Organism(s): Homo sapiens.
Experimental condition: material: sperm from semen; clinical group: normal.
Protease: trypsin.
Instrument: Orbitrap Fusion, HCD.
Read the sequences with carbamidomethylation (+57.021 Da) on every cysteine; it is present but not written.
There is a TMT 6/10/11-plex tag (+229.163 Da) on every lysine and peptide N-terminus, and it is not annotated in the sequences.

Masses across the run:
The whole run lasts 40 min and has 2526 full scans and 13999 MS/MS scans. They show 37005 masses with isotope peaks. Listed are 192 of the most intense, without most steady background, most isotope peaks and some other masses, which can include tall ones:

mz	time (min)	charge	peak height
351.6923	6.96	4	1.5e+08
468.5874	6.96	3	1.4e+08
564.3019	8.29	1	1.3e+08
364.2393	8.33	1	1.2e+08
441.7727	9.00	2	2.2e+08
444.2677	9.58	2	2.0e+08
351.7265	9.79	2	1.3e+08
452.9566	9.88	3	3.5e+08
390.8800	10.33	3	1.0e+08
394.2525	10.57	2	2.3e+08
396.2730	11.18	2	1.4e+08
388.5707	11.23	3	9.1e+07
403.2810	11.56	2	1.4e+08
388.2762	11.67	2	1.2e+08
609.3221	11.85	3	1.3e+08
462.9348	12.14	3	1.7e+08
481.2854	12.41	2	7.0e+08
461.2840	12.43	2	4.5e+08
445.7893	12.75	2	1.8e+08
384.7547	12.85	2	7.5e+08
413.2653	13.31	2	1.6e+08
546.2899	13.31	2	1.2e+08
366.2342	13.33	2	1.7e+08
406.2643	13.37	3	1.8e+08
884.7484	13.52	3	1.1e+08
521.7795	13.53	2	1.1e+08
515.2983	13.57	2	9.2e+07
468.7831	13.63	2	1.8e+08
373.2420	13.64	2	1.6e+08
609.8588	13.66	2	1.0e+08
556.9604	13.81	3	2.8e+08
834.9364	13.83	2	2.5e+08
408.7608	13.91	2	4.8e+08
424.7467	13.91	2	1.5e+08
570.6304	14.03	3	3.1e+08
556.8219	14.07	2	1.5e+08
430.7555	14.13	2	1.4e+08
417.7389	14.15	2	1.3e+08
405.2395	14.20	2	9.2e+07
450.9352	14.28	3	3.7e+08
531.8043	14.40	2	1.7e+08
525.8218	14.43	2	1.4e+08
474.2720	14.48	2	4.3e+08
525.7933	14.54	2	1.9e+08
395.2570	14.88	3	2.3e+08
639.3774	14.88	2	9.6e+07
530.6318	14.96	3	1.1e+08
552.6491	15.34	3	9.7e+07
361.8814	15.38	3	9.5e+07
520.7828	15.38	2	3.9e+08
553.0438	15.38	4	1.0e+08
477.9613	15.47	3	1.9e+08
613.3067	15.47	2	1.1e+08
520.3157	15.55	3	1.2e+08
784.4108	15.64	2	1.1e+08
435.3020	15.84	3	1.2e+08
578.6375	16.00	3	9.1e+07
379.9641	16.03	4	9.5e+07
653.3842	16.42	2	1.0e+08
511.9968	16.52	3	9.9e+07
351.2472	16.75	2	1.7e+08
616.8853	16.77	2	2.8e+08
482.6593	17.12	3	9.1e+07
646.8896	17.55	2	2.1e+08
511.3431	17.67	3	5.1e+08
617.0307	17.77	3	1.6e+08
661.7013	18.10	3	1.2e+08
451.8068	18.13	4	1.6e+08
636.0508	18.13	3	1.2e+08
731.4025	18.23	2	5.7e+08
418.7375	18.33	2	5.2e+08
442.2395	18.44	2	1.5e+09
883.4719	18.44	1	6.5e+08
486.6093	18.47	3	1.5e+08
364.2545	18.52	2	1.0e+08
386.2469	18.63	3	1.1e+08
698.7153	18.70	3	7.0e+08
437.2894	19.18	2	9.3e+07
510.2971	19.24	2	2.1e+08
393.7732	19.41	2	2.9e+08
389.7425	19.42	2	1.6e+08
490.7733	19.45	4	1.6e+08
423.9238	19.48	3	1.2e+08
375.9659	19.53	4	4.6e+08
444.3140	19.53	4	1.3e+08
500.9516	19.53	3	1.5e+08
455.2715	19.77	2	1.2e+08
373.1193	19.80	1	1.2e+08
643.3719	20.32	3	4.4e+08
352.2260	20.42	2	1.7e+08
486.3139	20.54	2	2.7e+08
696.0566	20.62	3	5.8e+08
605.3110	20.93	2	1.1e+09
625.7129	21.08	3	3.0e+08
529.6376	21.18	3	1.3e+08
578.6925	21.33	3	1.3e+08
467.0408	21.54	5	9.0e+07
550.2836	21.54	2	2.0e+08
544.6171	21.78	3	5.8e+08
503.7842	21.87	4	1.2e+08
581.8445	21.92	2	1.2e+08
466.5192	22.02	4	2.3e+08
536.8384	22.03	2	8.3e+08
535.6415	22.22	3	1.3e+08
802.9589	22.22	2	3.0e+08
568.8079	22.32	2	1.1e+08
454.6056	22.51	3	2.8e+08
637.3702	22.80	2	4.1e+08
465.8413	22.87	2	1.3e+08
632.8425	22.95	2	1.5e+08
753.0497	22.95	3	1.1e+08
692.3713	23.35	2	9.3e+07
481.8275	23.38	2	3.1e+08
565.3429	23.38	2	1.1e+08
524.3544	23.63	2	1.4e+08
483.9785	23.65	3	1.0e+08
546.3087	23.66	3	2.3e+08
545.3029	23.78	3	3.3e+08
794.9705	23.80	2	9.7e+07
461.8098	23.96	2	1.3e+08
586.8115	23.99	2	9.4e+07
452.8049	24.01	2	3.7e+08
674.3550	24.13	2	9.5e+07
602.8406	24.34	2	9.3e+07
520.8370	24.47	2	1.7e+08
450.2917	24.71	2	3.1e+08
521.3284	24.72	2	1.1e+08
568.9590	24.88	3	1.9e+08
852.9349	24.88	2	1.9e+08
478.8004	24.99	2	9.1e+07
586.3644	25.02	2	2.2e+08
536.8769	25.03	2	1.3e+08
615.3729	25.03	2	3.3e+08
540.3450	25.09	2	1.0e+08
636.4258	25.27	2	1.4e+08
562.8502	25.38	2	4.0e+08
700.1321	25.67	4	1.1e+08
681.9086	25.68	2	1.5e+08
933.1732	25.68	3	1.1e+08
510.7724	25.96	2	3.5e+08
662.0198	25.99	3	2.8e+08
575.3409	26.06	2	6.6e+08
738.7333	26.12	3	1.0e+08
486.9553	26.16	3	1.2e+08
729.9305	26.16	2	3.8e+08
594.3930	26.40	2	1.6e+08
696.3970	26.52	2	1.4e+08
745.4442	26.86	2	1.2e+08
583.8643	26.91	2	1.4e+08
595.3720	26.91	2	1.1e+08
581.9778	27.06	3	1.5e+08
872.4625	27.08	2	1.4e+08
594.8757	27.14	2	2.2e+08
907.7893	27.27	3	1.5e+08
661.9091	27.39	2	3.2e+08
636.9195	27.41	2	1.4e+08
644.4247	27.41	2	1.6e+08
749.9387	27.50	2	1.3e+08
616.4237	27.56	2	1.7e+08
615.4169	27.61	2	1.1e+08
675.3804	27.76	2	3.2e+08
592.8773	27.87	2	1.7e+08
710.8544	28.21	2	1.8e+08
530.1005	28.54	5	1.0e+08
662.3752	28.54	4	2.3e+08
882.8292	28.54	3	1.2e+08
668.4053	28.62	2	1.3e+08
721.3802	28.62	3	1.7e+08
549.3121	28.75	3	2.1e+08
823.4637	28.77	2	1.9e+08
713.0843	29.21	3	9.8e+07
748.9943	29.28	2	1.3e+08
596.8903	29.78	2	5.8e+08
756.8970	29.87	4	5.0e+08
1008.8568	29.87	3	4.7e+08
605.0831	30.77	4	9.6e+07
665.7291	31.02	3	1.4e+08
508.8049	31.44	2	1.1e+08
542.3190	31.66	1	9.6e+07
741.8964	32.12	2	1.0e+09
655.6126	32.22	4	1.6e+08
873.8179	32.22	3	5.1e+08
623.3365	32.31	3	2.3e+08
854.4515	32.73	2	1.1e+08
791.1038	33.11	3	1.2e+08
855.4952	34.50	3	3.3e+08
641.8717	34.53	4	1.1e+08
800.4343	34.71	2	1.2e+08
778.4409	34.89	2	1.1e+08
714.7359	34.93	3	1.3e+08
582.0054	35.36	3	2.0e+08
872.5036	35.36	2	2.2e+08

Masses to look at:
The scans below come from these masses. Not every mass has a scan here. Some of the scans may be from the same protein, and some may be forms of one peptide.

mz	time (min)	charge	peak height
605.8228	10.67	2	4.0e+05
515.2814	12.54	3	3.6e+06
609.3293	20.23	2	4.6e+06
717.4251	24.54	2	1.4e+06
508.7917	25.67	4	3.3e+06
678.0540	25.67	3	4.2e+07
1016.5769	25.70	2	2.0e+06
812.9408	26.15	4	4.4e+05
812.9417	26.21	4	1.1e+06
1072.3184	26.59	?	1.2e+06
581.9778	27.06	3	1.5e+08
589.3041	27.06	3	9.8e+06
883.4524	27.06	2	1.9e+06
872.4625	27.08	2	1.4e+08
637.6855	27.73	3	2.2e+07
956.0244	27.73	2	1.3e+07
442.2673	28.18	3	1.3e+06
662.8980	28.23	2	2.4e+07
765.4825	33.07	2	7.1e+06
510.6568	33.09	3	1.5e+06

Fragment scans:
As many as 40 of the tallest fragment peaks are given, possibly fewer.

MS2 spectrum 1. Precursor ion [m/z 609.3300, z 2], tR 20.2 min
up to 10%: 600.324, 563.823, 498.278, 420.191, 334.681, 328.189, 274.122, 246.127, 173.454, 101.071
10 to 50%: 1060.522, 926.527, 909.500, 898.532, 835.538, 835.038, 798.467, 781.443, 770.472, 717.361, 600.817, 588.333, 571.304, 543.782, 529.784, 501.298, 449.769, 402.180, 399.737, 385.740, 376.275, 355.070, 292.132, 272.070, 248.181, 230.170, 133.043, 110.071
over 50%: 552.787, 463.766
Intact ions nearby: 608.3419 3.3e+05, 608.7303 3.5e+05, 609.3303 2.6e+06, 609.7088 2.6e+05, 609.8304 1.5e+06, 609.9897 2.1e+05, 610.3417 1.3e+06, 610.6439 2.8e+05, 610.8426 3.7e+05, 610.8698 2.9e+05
Match: RDSPIQCI (98%)
Protein: Lactotransferrin (LTF, P02788)
Identified fragments: 292.132 y(2)+ +CI, 420.191 y(3)+ +Q, 717.361 y(6)+ +SPI, 501.298 b(2)+ +RD, 588.333 b(3)+ +S, 798.467 b(5)+ +PI, 399.737 b(5)++, 926.527 b(6)+ +Q, 463.766 b(6)++, 543.782 b(7)++ +C, 274.122 y(2)-H2O+, 402.180 y(3)-H2O+, 571.304 b(3)-NH3+, 334.681 b(4)-NH3++, 781.443 b(5)-NH3+, 909.500 b(6)-NH3+, 770.472 a(5)+, 898.532 a(6)+, 600.324 p-H2O++, 600.817 p-NH3++, 101.071 immonium Q, 133.043 immonium C(cam), 230.170 whole tag

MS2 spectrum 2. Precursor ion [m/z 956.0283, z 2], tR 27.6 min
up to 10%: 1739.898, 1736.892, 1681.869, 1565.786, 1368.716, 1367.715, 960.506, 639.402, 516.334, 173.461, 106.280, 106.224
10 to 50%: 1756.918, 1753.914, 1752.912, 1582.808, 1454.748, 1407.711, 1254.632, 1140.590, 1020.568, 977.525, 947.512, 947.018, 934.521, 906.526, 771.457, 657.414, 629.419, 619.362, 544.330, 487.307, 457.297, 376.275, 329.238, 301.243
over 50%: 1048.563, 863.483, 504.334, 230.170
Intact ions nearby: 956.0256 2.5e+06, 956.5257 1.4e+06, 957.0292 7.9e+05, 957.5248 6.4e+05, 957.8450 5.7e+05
Match: VQSINYNPFDQK (90%)
Protein: Olfactomedin-4 (OLFM4, Q6UX06)
Identified fragments: 376.275 y(1)+ +K, 504.334 y(2)+ +Q, 619.362 y(3)+ +D, 863.483 y(5)+ +PF, 977.525 y(6)+ +N, 1140.590 y(7)+ +Y, 1254.632 y(8)+ +N, 1367.715 y(9)+ +I, 1454.748 y(10)+ +S, 1582.808 y(11)+ +Q, 329.238 b(1)+ +V, 457.297 b(2)+ +Q, 544.330 b(3)+ +S, 657.414 b(4)+ +I, 771.457 b(5)+ +N, 934.521 b(6)+ +Y, 1048.563 b(7)+ +N, 1407.711 b(10)+ +PFD, 487.307 y(2)-NH3+, 960.506 y(6)-NH3+, 1565.786 y(11)-NH3+, 639.402 b(4)-H2O+, 301.243 a(1)+, 516.334 a(3)+, 629.419 a(4)+, 906.526 a(6)+, 1020.568 a(7)+, 947.018 p-H2O++, 947.512 p-NH3++, 230.170 whole tag, 1368.716 y(9)+ iso1

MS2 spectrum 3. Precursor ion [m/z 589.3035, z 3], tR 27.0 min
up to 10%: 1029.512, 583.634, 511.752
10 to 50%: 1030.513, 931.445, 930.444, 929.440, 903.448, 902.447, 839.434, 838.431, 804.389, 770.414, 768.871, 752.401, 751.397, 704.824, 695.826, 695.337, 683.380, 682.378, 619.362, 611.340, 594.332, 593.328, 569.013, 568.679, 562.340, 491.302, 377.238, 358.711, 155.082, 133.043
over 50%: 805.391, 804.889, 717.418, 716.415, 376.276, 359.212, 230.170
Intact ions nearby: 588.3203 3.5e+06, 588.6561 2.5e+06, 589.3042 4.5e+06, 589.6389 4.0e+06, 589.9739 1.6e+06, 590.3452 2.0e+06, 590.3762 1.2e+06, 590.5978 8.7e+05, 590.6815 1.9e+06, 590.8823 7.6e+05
Match: no peptide assigned

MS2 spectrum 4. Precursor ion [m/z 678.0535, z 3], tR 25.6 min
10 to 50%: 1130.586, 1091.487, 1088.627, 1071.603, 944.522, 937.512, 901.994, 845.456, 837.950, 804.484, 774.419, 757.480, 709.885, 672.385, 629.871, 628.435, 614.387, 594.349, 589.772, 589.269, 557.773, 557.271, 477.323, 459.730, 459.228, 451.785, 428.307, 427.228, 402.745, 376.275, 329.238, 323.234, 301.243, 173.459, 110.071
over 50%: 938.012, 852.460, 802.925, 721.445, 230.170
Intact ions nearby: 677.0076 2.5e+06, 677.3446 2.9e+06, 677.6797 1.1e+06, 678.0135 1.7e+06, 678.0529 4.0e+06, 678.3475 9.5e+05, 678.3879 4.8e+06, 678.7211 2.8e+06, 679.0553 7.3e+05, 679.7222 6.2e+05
Match: VVWCAVGEQELRK (99%)
Protein: Lactotransferrin (LTF, P02788)
Identified fragments: 376.275 y(1)+ +K, 323.234 y(3)++ +LR, 451.785 y(5)++ +QE, 1088.627 y(7)+ +GE, 594.349 y(8)++ +V, 629.871 y(9)++ +A, 709.885 y(10)++ +C, 802.925 y(11)++ +W, 852.460 y(12)++ +V, 329.238 b(1)+ +V, 428.307 b(2)+ +V, 614.387 b(3)+ +W, 774.419 b(4)+ +C, 845.456 b(5)+ +A, 944.522 b(6)+ +V, 1130.586 b(8)+ +GE, 628.435 y(3)-NH3+, 757.480 y(4)-NH3+, 1071.603 y(7)-NH3+, 301.243 a(1)+, 230.170 whole tag

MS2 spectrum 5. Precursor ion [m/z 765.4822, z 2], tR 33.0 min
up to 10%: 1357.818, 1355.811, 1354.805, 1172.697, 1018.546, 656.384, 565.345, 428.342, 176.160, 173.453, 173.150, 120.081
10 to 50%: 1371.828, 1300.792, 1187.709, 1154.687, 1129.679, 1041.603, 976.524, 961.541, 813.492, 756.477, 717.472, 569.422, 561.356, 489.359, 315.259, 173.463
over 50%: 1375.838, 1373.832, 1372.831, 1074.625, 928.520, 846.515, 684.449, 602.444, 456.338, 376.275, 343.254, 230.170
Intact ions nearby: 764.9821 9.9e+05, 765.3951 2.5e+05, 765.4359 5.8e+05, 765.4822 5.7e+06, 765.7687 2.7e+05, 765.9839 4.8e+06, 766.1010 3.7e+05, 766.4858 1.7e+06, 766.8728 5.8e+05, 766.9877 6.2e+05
Match: LLLDEDLIK (99%)
Protein: Outer dynein arm-docking complex subunit 4 (ODAD4, Q96NG3)
Identified fragments: 376.275 y(1)+ +K, 489.359 y(2)+ +I, 602.444 y(3)+ +L, 717.472 y(4)+ +D, 846.515 y(5)+ +E, 961.541 y(6)+ +D, 1074.625 y(7)+ +L, 1187.709 y(8)+ +L, 343.254 b(1)+ +L, 456.338 b(2)+ +L, 569.422 b(3)+ +L, 684.449 b(4)+ +D, 813.492 b(5)+ +E, 928.520 b(6)+ +D, 1041.603 b(7)+ +L, 1154.687 b(8)+ +I, 315.259 a(1)+, 428.342 a(2)+, 756.477 p-H2O++, 230.170 whole tag

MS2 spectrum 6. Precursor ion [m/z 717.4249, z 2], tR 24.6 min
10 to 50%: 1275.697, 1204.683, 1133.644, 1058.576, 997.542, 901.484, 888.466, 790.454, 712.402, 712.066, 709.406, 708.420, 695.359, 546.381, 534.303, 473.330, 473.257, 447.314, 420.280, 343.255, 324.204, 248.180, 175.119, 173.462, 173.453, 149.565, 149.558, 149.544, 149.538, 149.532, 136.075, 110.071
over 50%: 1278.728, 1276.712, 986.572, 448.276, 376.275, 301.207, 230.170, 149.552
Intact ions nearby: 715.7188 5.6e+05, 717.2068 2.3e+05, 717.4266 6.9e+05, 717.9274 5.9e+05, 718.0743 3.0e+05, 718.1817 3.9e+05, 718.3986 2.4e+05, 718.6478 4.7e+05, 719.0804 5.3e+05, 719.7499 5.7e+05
Match: AFPVEDVAK (99%)
Protein: Isoform 3 of Calcium-binding tyrosine phosphorylation-regulated protein (CABYR, O75952-3)
Identified fragments: 376.275 y(1)+ +K, 447.314 y(2)+ +A, 546.381 y(3)+ +V, 790.454 y(5)+ +ED, 986.572 y(7)+ +PV, 1133.644 y(8)+ +F, 301.207 b(1)+ +A, 448.276 b(2)+ +F, 888.466 b(6)+, 1058.576 b(8)+ +VA, 420.280 a(2)+, 708.420 p-H2O++, 230.170 whole tag

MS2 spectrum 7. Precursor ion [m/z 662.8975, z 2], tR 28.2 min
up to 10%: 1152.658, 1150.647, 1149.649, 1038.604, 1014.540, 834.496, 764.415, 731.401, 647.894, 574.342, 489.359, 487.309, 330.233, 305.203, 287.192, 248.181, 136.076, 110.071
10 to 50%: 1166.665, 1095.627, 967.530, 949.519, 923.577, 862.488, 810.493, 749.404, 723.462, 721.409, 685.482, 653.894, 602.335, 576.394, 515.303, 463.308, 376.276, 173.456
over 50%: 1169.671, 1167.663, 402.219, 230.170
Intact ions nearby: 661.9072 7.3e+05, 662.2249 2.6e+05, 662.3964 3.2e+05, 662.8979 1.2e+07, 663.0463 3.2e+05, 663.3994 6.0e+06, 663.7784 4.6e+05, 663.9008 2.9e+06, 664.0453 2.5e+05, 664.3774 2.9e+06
Match: GDLSFLSK (99%)
Protein: Outer dynein arm-docking complex subunit 4 (ODAD4, Q96NG3)
Identified fragments: 376.276 y(1)+ +K, 463.308 y(2)+ +S, 576.394 y(3)+ +L, 723.462 y(4)+ +F, 810.493 y(5)+ +S, 923.577 y(6)+ +L, 1038.604 y(7)+ +D, 287.192 b(1)+ +G, 402.219 b(2)+ +D, 515.303 b(3)+ +L, 602.335 b(4)+ +S, 749.404 b(5)+ +F, 862.488 b(6)+ +L, 949.519 b(7)+ +S, 487.309 a(3)+, 574.342 a(4)+, 721.409 a(5)+, 834.496 a(6)+, 653.894 p-H2O++, 230.170 whole tag

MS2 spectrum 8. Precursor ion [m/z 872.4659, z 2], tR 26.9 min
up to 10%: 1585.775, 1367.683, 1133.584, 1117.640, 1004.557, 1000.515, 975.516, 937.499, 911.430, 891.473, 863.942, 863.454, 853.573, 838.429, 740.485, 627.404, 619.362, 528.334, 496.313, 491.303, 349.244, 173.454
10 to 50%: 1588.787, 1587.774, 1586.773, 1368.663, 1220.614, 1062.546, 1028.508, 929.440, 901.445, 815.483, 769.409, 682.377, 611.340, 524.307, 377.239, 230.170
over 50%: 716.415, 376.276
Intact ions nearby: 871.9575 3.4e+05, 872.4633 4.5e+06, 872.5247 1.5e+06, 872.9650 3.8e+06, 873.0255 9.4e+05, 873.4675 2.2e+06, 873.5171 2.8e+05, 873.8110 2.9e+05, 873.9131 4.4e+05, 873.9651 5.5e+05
Match: FFSASCVPGADK (90%)
Protein: Lactotransferrin (LTF, P02788)
Identified fragments: 376.276 y(1)+ +K, 491.303 y(2)+ +D, 619.362 y(4)+ +GA, 716.415 y(5)+ +P, 815.483 y(6)+ +V, 975.516 y(7)+ +C, 1062.546 y(8)+ +S, 1133.584 y(9)+ +A, 1220.614 y(10)+ +S, 1367.683 y(11)+ +F, 377.239 b(1)+ +F, 524.307 b(2)+ +F, 611.340 b(3)+ +S, 682.377 b(4)+ +A, 769.409 b(5)+ +S, 929.440 b(6)+ +C, 1028.508 b(7)+ +V, 911.430 b(6)-H2O+, 349.244 a(1)+, 496.313 a(2)+, 901.445 a(6)+, 1000.515 a(7)+, 863.454 p-H2O++, 863.942 p-NH3++, 230.170 whole tag
Likely co-fragmented peptide: ANLVLLSGANEGK (2+, m/z 872.52): 528.334 b(3)+, 627.404 b(4)+, 740.485 b(5)+, 853.573 b(6)+, 891.473 y(7)+, 1004.557 y(8)+, 1117.640 y(9)+

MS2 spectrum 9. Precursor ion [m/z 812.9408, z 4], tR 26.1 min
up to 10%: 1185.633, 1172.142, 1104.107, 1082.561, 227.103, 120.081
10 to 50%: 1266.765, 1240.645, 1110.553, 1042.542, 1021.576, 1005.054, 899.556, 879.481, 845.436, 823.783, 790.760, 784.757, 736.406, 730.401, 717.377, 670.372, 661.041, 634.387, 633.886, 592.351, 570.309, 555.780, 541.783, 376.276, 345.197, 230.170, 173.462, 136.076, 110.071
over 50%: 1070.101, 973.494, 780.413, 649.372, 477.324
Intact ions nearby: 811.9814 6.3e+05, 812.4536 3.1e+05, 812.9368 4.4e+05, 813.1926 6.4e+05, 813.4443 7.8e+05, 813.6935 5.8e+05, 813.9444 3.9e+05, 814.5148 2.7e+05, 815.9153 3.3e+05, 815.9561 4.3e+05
Match: DPQFQQHPPKVTFPTYVMGDTK (99%)
Protein: Isoform 3 of Calcium-binding tyrosine phosphorylation-regulated protein (CABYR, O75952-3)
Identified fragments: 376.276 y(1)+ +K, 477.324 y(2)+ +T, 592.351 y(3)+ +D, 649.372 y(4)+ +G, 780.413 y(5)+ +M, 879.481 y(6)+ +V, 1042.542 y(7)+ +Y, 1240.645 y(9)+ +PT, 1021.576 y(14)++, 1070.101 y(15)++ +P, 345.197 b(1)+ +D, 570.309 b(3)+ +PQ, 717.377 b(4)+ +F, 845.436 b(5)+ +Q, 973.494 b(6)+ +Q, 1110.553 b(7)+ +H, 555.780 b(7)++, 1005.054 b(13)++, 670.372 b(13)+++, 1104.107 b(15)++ +PT, 736.406 b(15)+++, 1185.633 b(16)++ +Y, 790.760 b(16)+++, 823.783 b(17)+++ +V, 1082.561 a(7)+, 899.556 int(PPKVTF), 110.071 immonium H, 120.081 immonium F, 136.076 immonium Y, 230.170 whole tag

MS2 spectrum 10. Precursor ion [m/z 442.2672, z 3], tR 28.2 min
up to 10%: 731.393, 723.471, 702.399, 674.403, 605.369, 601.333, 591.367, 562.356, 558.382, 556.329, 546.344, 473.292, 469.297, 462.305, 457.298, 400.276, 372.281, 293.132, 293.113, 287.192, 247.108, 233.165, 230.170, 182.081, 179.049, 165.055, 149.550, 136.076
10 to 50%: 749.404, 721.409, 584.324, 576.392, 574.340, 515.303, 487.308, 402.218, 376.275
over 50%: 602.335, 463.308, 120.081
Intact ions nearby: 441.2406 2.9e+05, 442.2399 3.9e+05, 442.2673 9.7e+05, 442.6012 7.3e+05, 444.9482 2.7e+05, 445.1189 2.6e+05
The same neutral mass as scan 7, in a different charge state and at about the same time. Shared peaks include that scan's b(1)+, b(2)+, b(3)+, b(4)+, b(5)+, y(1)+, y(2)+ and y(3)+.
Match: GDLSFLSK (99%)
Protein: Outer dynein arm-docking complex subunit 4 (ODAD4, Q96NG3)
Identified fragments: 376.275 y(1)+ +K, 463.308 y(2)+ +S, 576.392 y(3)+ +L, 287.192 b(1)+ +G, 402.218 b(2)+ +D, 515.303 b(3)+ +L, 602.335 b(4)+ +S, 749.404 b(5)+ +F, 558.382 y(3)-H2O+, 584.324 b(4)-H2O+, 731.393 b(5)-H2O+, 487.308 a(3)+, 574.340 a(4)+, 721.409 a(5)+, 120.081 immonium F, 230.170 whole tag

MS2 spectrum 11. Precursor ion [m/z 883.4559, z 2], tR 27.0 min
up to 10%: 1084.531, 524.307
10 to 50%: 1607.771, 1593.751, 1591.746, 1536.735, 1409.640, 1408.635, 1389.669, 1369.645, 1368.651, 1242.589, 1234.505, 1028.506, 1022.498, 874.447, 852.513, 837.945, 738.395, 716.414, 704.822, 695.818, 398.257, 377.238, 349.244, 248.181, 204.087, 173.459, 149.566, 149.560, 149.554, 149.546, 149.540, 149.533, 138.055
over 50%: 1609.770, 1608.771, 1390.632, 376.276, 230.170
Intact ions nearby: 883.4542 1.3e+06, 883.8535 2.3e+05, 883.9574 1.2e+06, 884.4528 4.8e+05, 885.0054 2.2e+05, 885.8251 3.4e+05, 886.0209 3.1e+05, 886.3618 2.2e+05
Match: FFSASCVPGADK with a sodium ion in place of a proton (+21.982 Da); the site is not settled (40%)
Protein: Lactotransferrin (LTF, P02788), if the peptide is right
Identified fragments: 376.276 y(1)+ +K, 738.395 y(5)+, 1084.531 y(8)+ +SCV, 1242.589 y(10)+ +SA, 1389.669 y(11)+ +F, 377.238 b(1)+ +F, 524.307 b(2)+ +F, 1028.506 b(7)+, 1390.632 b(11)+, 349.244 a(1)+, 874.447 p-H2O++, 230.170 whole tag

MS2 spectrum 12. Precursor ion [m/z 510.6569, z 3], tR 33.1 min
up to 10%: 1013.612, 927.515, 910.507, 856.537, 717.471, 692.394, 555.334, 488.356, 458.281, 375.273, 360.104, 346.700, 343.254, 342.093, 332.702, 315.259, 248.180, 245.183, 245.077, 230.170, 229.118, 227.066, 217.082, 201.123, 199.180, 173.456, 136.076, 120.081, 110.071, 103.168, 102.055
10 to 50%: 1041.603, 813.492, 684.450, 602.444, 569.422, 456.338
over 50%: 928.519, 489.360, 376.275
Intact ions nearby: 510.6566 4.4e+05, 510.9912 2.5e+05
The same neutral mass as scan 5, in a different charge state and at about the same time. The peaks in common include scan 5's b(4)+, b(5)+, b(6)+, b(7)+, y(1)+, y(2)+, y(3)+ and y(4)+.
Match: LLLDEDLIK (99%)
Protein: Outer dynein arm-docking complex subunit 4 (ODAD4, Q96NG3)
Identified fragments: 376.275 y(1)+ +K, 489.360 y(2)+ +I, 245.183 y(2)++, 602.444 y(3)+ +L, 717.471 y(4)+ +D, 343.254 b(1)+ +L, 456.338 b(2)+ +L, 569.422 b(3)+ +L, 684.450 b(4)+ +D, 813.492 b(5)+ +E, 928.519 b(6)+ +D, 1041.603 b(7)+ +L, 910.507 b(6)-H2O+, 315.259 a(1)+, 1013.612 a(7)+, 201.123 int(LD-CO), 217.082 int(DE-CO), 227.066 int(DE-H2O), 229.118 int(LD), 245.077 int(DE), 342.093 int(DED-H2O), 360.104 int(DED), 102.055 immonium E, 230.170 whole tag

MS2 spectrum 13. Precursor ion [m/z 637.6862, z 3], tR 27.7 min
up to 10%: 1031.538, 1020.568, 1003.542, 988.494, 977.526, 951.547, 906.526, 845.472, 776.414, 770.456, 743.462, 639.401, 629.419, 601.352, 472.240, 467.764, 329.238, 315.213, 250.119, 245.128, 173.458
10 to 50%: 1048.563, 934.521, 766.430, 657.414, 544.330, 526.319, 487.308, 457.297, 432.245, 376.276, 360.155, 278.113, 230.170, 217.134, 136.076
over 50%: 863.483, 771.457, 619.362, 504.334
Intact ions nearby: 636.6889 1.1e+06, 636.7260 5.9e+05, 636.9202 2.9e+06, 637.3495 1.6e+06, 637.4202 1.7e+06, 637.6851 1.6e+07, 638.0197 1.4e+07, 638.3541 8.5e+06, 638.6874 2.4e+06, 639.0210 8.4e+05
The same neutral mass as scan 2, at another charge and at about the same time. Shared peaks include that scan's b(5)+, b(6)+, b(7)+, y(1)+, y(2)+, y(3)+, y(5)+ and y(6)+.
Match: VQSINYNPFDQK (99%)
Protein: Olfactomedin-4 (OLFM4, Q6UX06)
Identified fragments: 376.276 y(1)+ +K, 504.334 y(2)+ +Q, 619.362 y(3)+ +D, 766.430 y(4)+ +F, 863.483 y(5)+ +P, 432.245 y(5)++, 977.526 y(6)+ +N, 329.238 b(1)+ +V, 457.297 b(2)+ +Q, 544.330 b(3)+ +S, 657.414 b(4)+ +I, 771.457 b(5)+ +N, 934.521 b(6)+ +Y, 1048.563 b(7)+ +N, 487.308 y(2)-NH3+, 601.352 y(3)-H2O+, 845.472 y(5)-H2O+, 526.319 b(3)-H2O+, 639.401 b(4)-H2O+, 1031.538 b(7)-NH3+, 629.419 a(4)+, 743.462 a(5)+, 906.526 a(6)+, 1020.568 a(7)+, 217.134 int(PF-CO), 245.128 int(PF), 250.119 int(NY-CO), 278.113 int(NY), 360.155 int(PFD), 136.076 immonium Y, 230.170 whole tag

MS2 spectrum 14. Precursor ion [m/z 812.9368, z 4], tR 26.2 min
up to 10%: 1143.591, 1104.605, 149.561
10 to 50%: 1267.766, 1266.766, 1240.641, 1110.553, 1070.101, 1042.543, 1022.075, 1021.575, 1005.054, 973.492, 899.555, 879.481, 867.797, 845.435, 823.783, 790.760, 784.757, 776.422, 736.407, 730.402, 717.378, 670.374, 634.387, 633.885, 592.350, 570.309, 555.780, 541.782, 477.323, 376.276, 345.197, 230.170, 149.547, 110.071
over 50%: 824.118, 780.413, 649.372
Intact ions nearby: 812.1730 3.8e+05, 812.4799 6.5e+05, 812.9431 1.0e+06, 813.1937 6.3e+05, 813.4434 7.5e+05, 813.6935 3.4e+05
The same precursor as scan 9 and at about the same time. Shared peaks include scan 9's y(3)+, y(4)+, y(5)+, y(6)+, y(7)+, y(9)+, y(14)++ and y(15)++.
Match: DPQFQQHPPKVTFPTYVMGDTK (99%)
Protein: Isoform 3 of Calcium-binding tyrosine phosphorylation-regulated protein (CABYR, O75952-3)
Identified fragments: 376.276 y(1)+ +K, 477.323 y(2)+ +T, 592.350 y(3)+ +D, 649.372 y(4)+ +G, 780.413 y(5)+ +M, 879.481 y(6)+ +V, 1042.543 y(7)+ +Y, 1143.591 y(8)+ +T, 1240.641 y(9)+ +P, 1021.575 y(14)++, 1070.101 y(15)++ +P, 345.197 b(1)+ +D, 570.309 b(3)+ +PQ, 717.378 b(4)+ +F, 845.435 b(5)+ +Q, 973.492 b(6)+ +Q, 1110.553 b(7)+ +H, 555.780 b(7)++, 1005.054 b(13)++, 670.374 b(13)+++, 736.407 b(15)+++ +PT, 790.760 b(16)+++ +Y, 823.783 b(17)+++ +V, 899.555 int(PPKVTF), 110.071 immonium H, 230.170 whole tag, 824.118 b(17)+++ iso1, 1022.075 y(14)++ iso1

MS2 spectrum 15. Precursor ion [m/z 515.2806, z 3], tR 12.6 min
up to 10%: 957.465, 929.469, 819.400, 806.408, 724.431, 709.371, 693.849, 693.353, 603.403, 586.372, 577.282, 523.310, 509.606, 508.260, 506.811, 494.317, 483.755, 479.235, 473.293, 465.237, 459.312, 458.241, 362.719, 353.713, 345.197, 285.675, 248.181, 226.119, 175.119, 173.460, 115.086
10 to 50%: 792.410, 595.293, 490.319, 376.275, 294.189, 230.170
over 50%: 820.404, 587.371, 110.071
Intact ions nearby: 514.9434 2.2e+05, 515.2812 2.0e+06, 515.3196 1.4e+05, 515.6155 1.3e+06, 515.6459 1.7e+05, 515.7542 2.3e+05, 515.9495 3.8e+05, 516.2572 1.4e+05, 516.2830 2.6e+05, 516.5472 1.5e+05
Match: DYSPQHPNK (99%)
Protein: Olfactomedin-4 (OLFM4, Q6UX06)
Identified fragments: 376.275 y(1)+ +K, 490.319 y(2)+ +N, 587.371 y(3)+ +P, 294.189 y(3)++, 724.431 y(4)+ +H, 362.719 y(4)++, 345.197 b(1)+ +D, 508.260 b(2)+ +Y, 595.293 b(3)+ +S, 820.404 b(5)+ +PQ, 957.465 b(6)+ +H, 479.235 b(6)++, 473.293 y(2)-NH3+, 285.675 y(3)-NH3++, 577.282 b(3)-H2O+, 792.410 a(5)+, 929.469 a(6)+, 509.606 p-NH3+++, 226.119 int(PQ), 110.071 immonium H, 230.170 whole tag

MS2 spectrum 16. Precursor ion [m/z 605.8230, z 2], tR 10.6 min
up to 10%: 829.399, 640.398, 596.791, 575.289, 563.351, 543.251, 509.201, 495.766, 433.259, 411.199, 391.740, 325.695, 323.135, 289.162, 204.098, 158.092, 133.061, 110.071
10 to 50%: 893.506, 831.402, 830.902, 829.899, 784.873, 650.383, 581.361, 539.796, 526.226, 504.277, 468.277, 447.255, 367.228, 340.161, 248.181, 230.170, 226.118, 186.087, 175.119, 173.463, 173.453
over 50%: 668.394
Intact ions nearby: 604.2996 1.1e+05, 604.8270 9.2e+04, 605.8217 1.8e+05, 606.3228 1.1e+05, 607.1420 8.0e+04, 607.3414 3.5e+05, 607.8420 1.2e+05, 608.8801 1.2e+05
Match: HTLSPQNAN (99%)
Protein: Isoform 3 of Calcium-binding tyrosine phosphorylation-regulated protein (CABYR, O75952-3)
Identified fragments: 133.061 y(1)+ +N, 204.098 y(2)+ +A, 543.251 y(5)+ +PQN, 367.228 b(1)+ +H, 468.277 b(2)+ +T, 581.361 b(3)+ +L, 668.394 b(4)+ +S, 893.506 b(6)+ +PQ, 447.255 b(6)++, 504.277 b(7)++ +N, 539.796 b(8)++ +A, 186.087 y(2)-H2O+, 526.226 y(5)-NH3+, 563.351 b(3)-H2O+, 650.383 b(4)-H2O+, 325.695 b(4)-H2O++, 495.766 b(7)-NH3++, 640.398 a(4)+, 226.118 int(PQ), 340.161 int(PQN), 411.199 int(PQNA), 110.071 immonium H, 230.170 whole tag

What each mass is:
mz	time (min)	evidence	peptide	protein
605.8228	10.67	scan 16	HTLSPQNAN	CABYR
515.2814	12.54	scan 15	DYSPQHPNK	OLFM4
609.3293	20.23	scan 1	RDSPIQCI	LTF
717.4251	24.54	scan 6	AFPVEDVAK	CABYR
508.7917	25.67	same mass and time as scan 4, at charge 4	VVWCAVGEQELRK	LTF
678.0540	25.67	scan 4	VVWCAVGEQELRK	LTF
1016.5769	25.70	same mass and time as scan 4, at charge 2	VVWCAVGEQELRK	LTF
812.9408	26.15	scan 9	DPQFQQHPPKVTFPTYVMGDTK	CABYR
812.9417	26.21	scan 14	DPQFQQHPPKVTFPTYVMGDTK	CABYR
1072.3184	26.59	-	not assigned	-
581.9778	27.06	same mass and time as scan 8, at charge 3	FFSASCVPGADK	LTF
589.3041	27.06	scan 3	not assigned	-
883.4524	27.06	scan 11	FFSASCVPGADK plus a sodium ion in place of a proton (+21.982 Da), site not determined (only a guess)	LTF, if the peptide is right
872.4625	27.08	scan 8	FFSASCVPGADK	LTF
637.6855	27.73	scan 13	VQSINYNPFDQK	OLFM4
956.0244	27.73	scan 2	VQSINYNPFDQK	OLFM4
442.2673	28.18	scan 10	GDLSFLSK	ODAD4
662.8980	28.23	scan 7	GDLSFLSK	ODAD4
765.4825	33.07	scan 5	LLLDEDLIK	ODAD4
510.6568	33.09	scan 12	LLLDEDLIK	ODAD4

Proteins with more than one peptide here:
- Scans 1, 4 and 8: 3 peptides of Lactotransferrin (LTF, P02788). These scans cover residues 58-65, 171-182 and 364-376 of its 710 residues. Scan 11 may belong here too.
- Scans 2, 13 and 15: 2 peptides of Olfactomedin-4 (OLFM4, Q6UX06). These scans cover residues 277-285 and 478-489 of its 510 residues.
- Scans 5, 7, 10 and 12: 2 peptides of Outer dynein arm-docking complex subunit 4 (ODAD4, Q96NG3). These scans cover residues 143-150 and 204-212 of its 672 residues.
- Scans 6, 9, 14 and 16: 3 peptides of Isoform 3 of Calcium-binding tyrosine phosphorylation-regulated protein (CABYR, O75952-3). These scans cover residues 232-253, 308-316 and 335-343 of its 379 residues.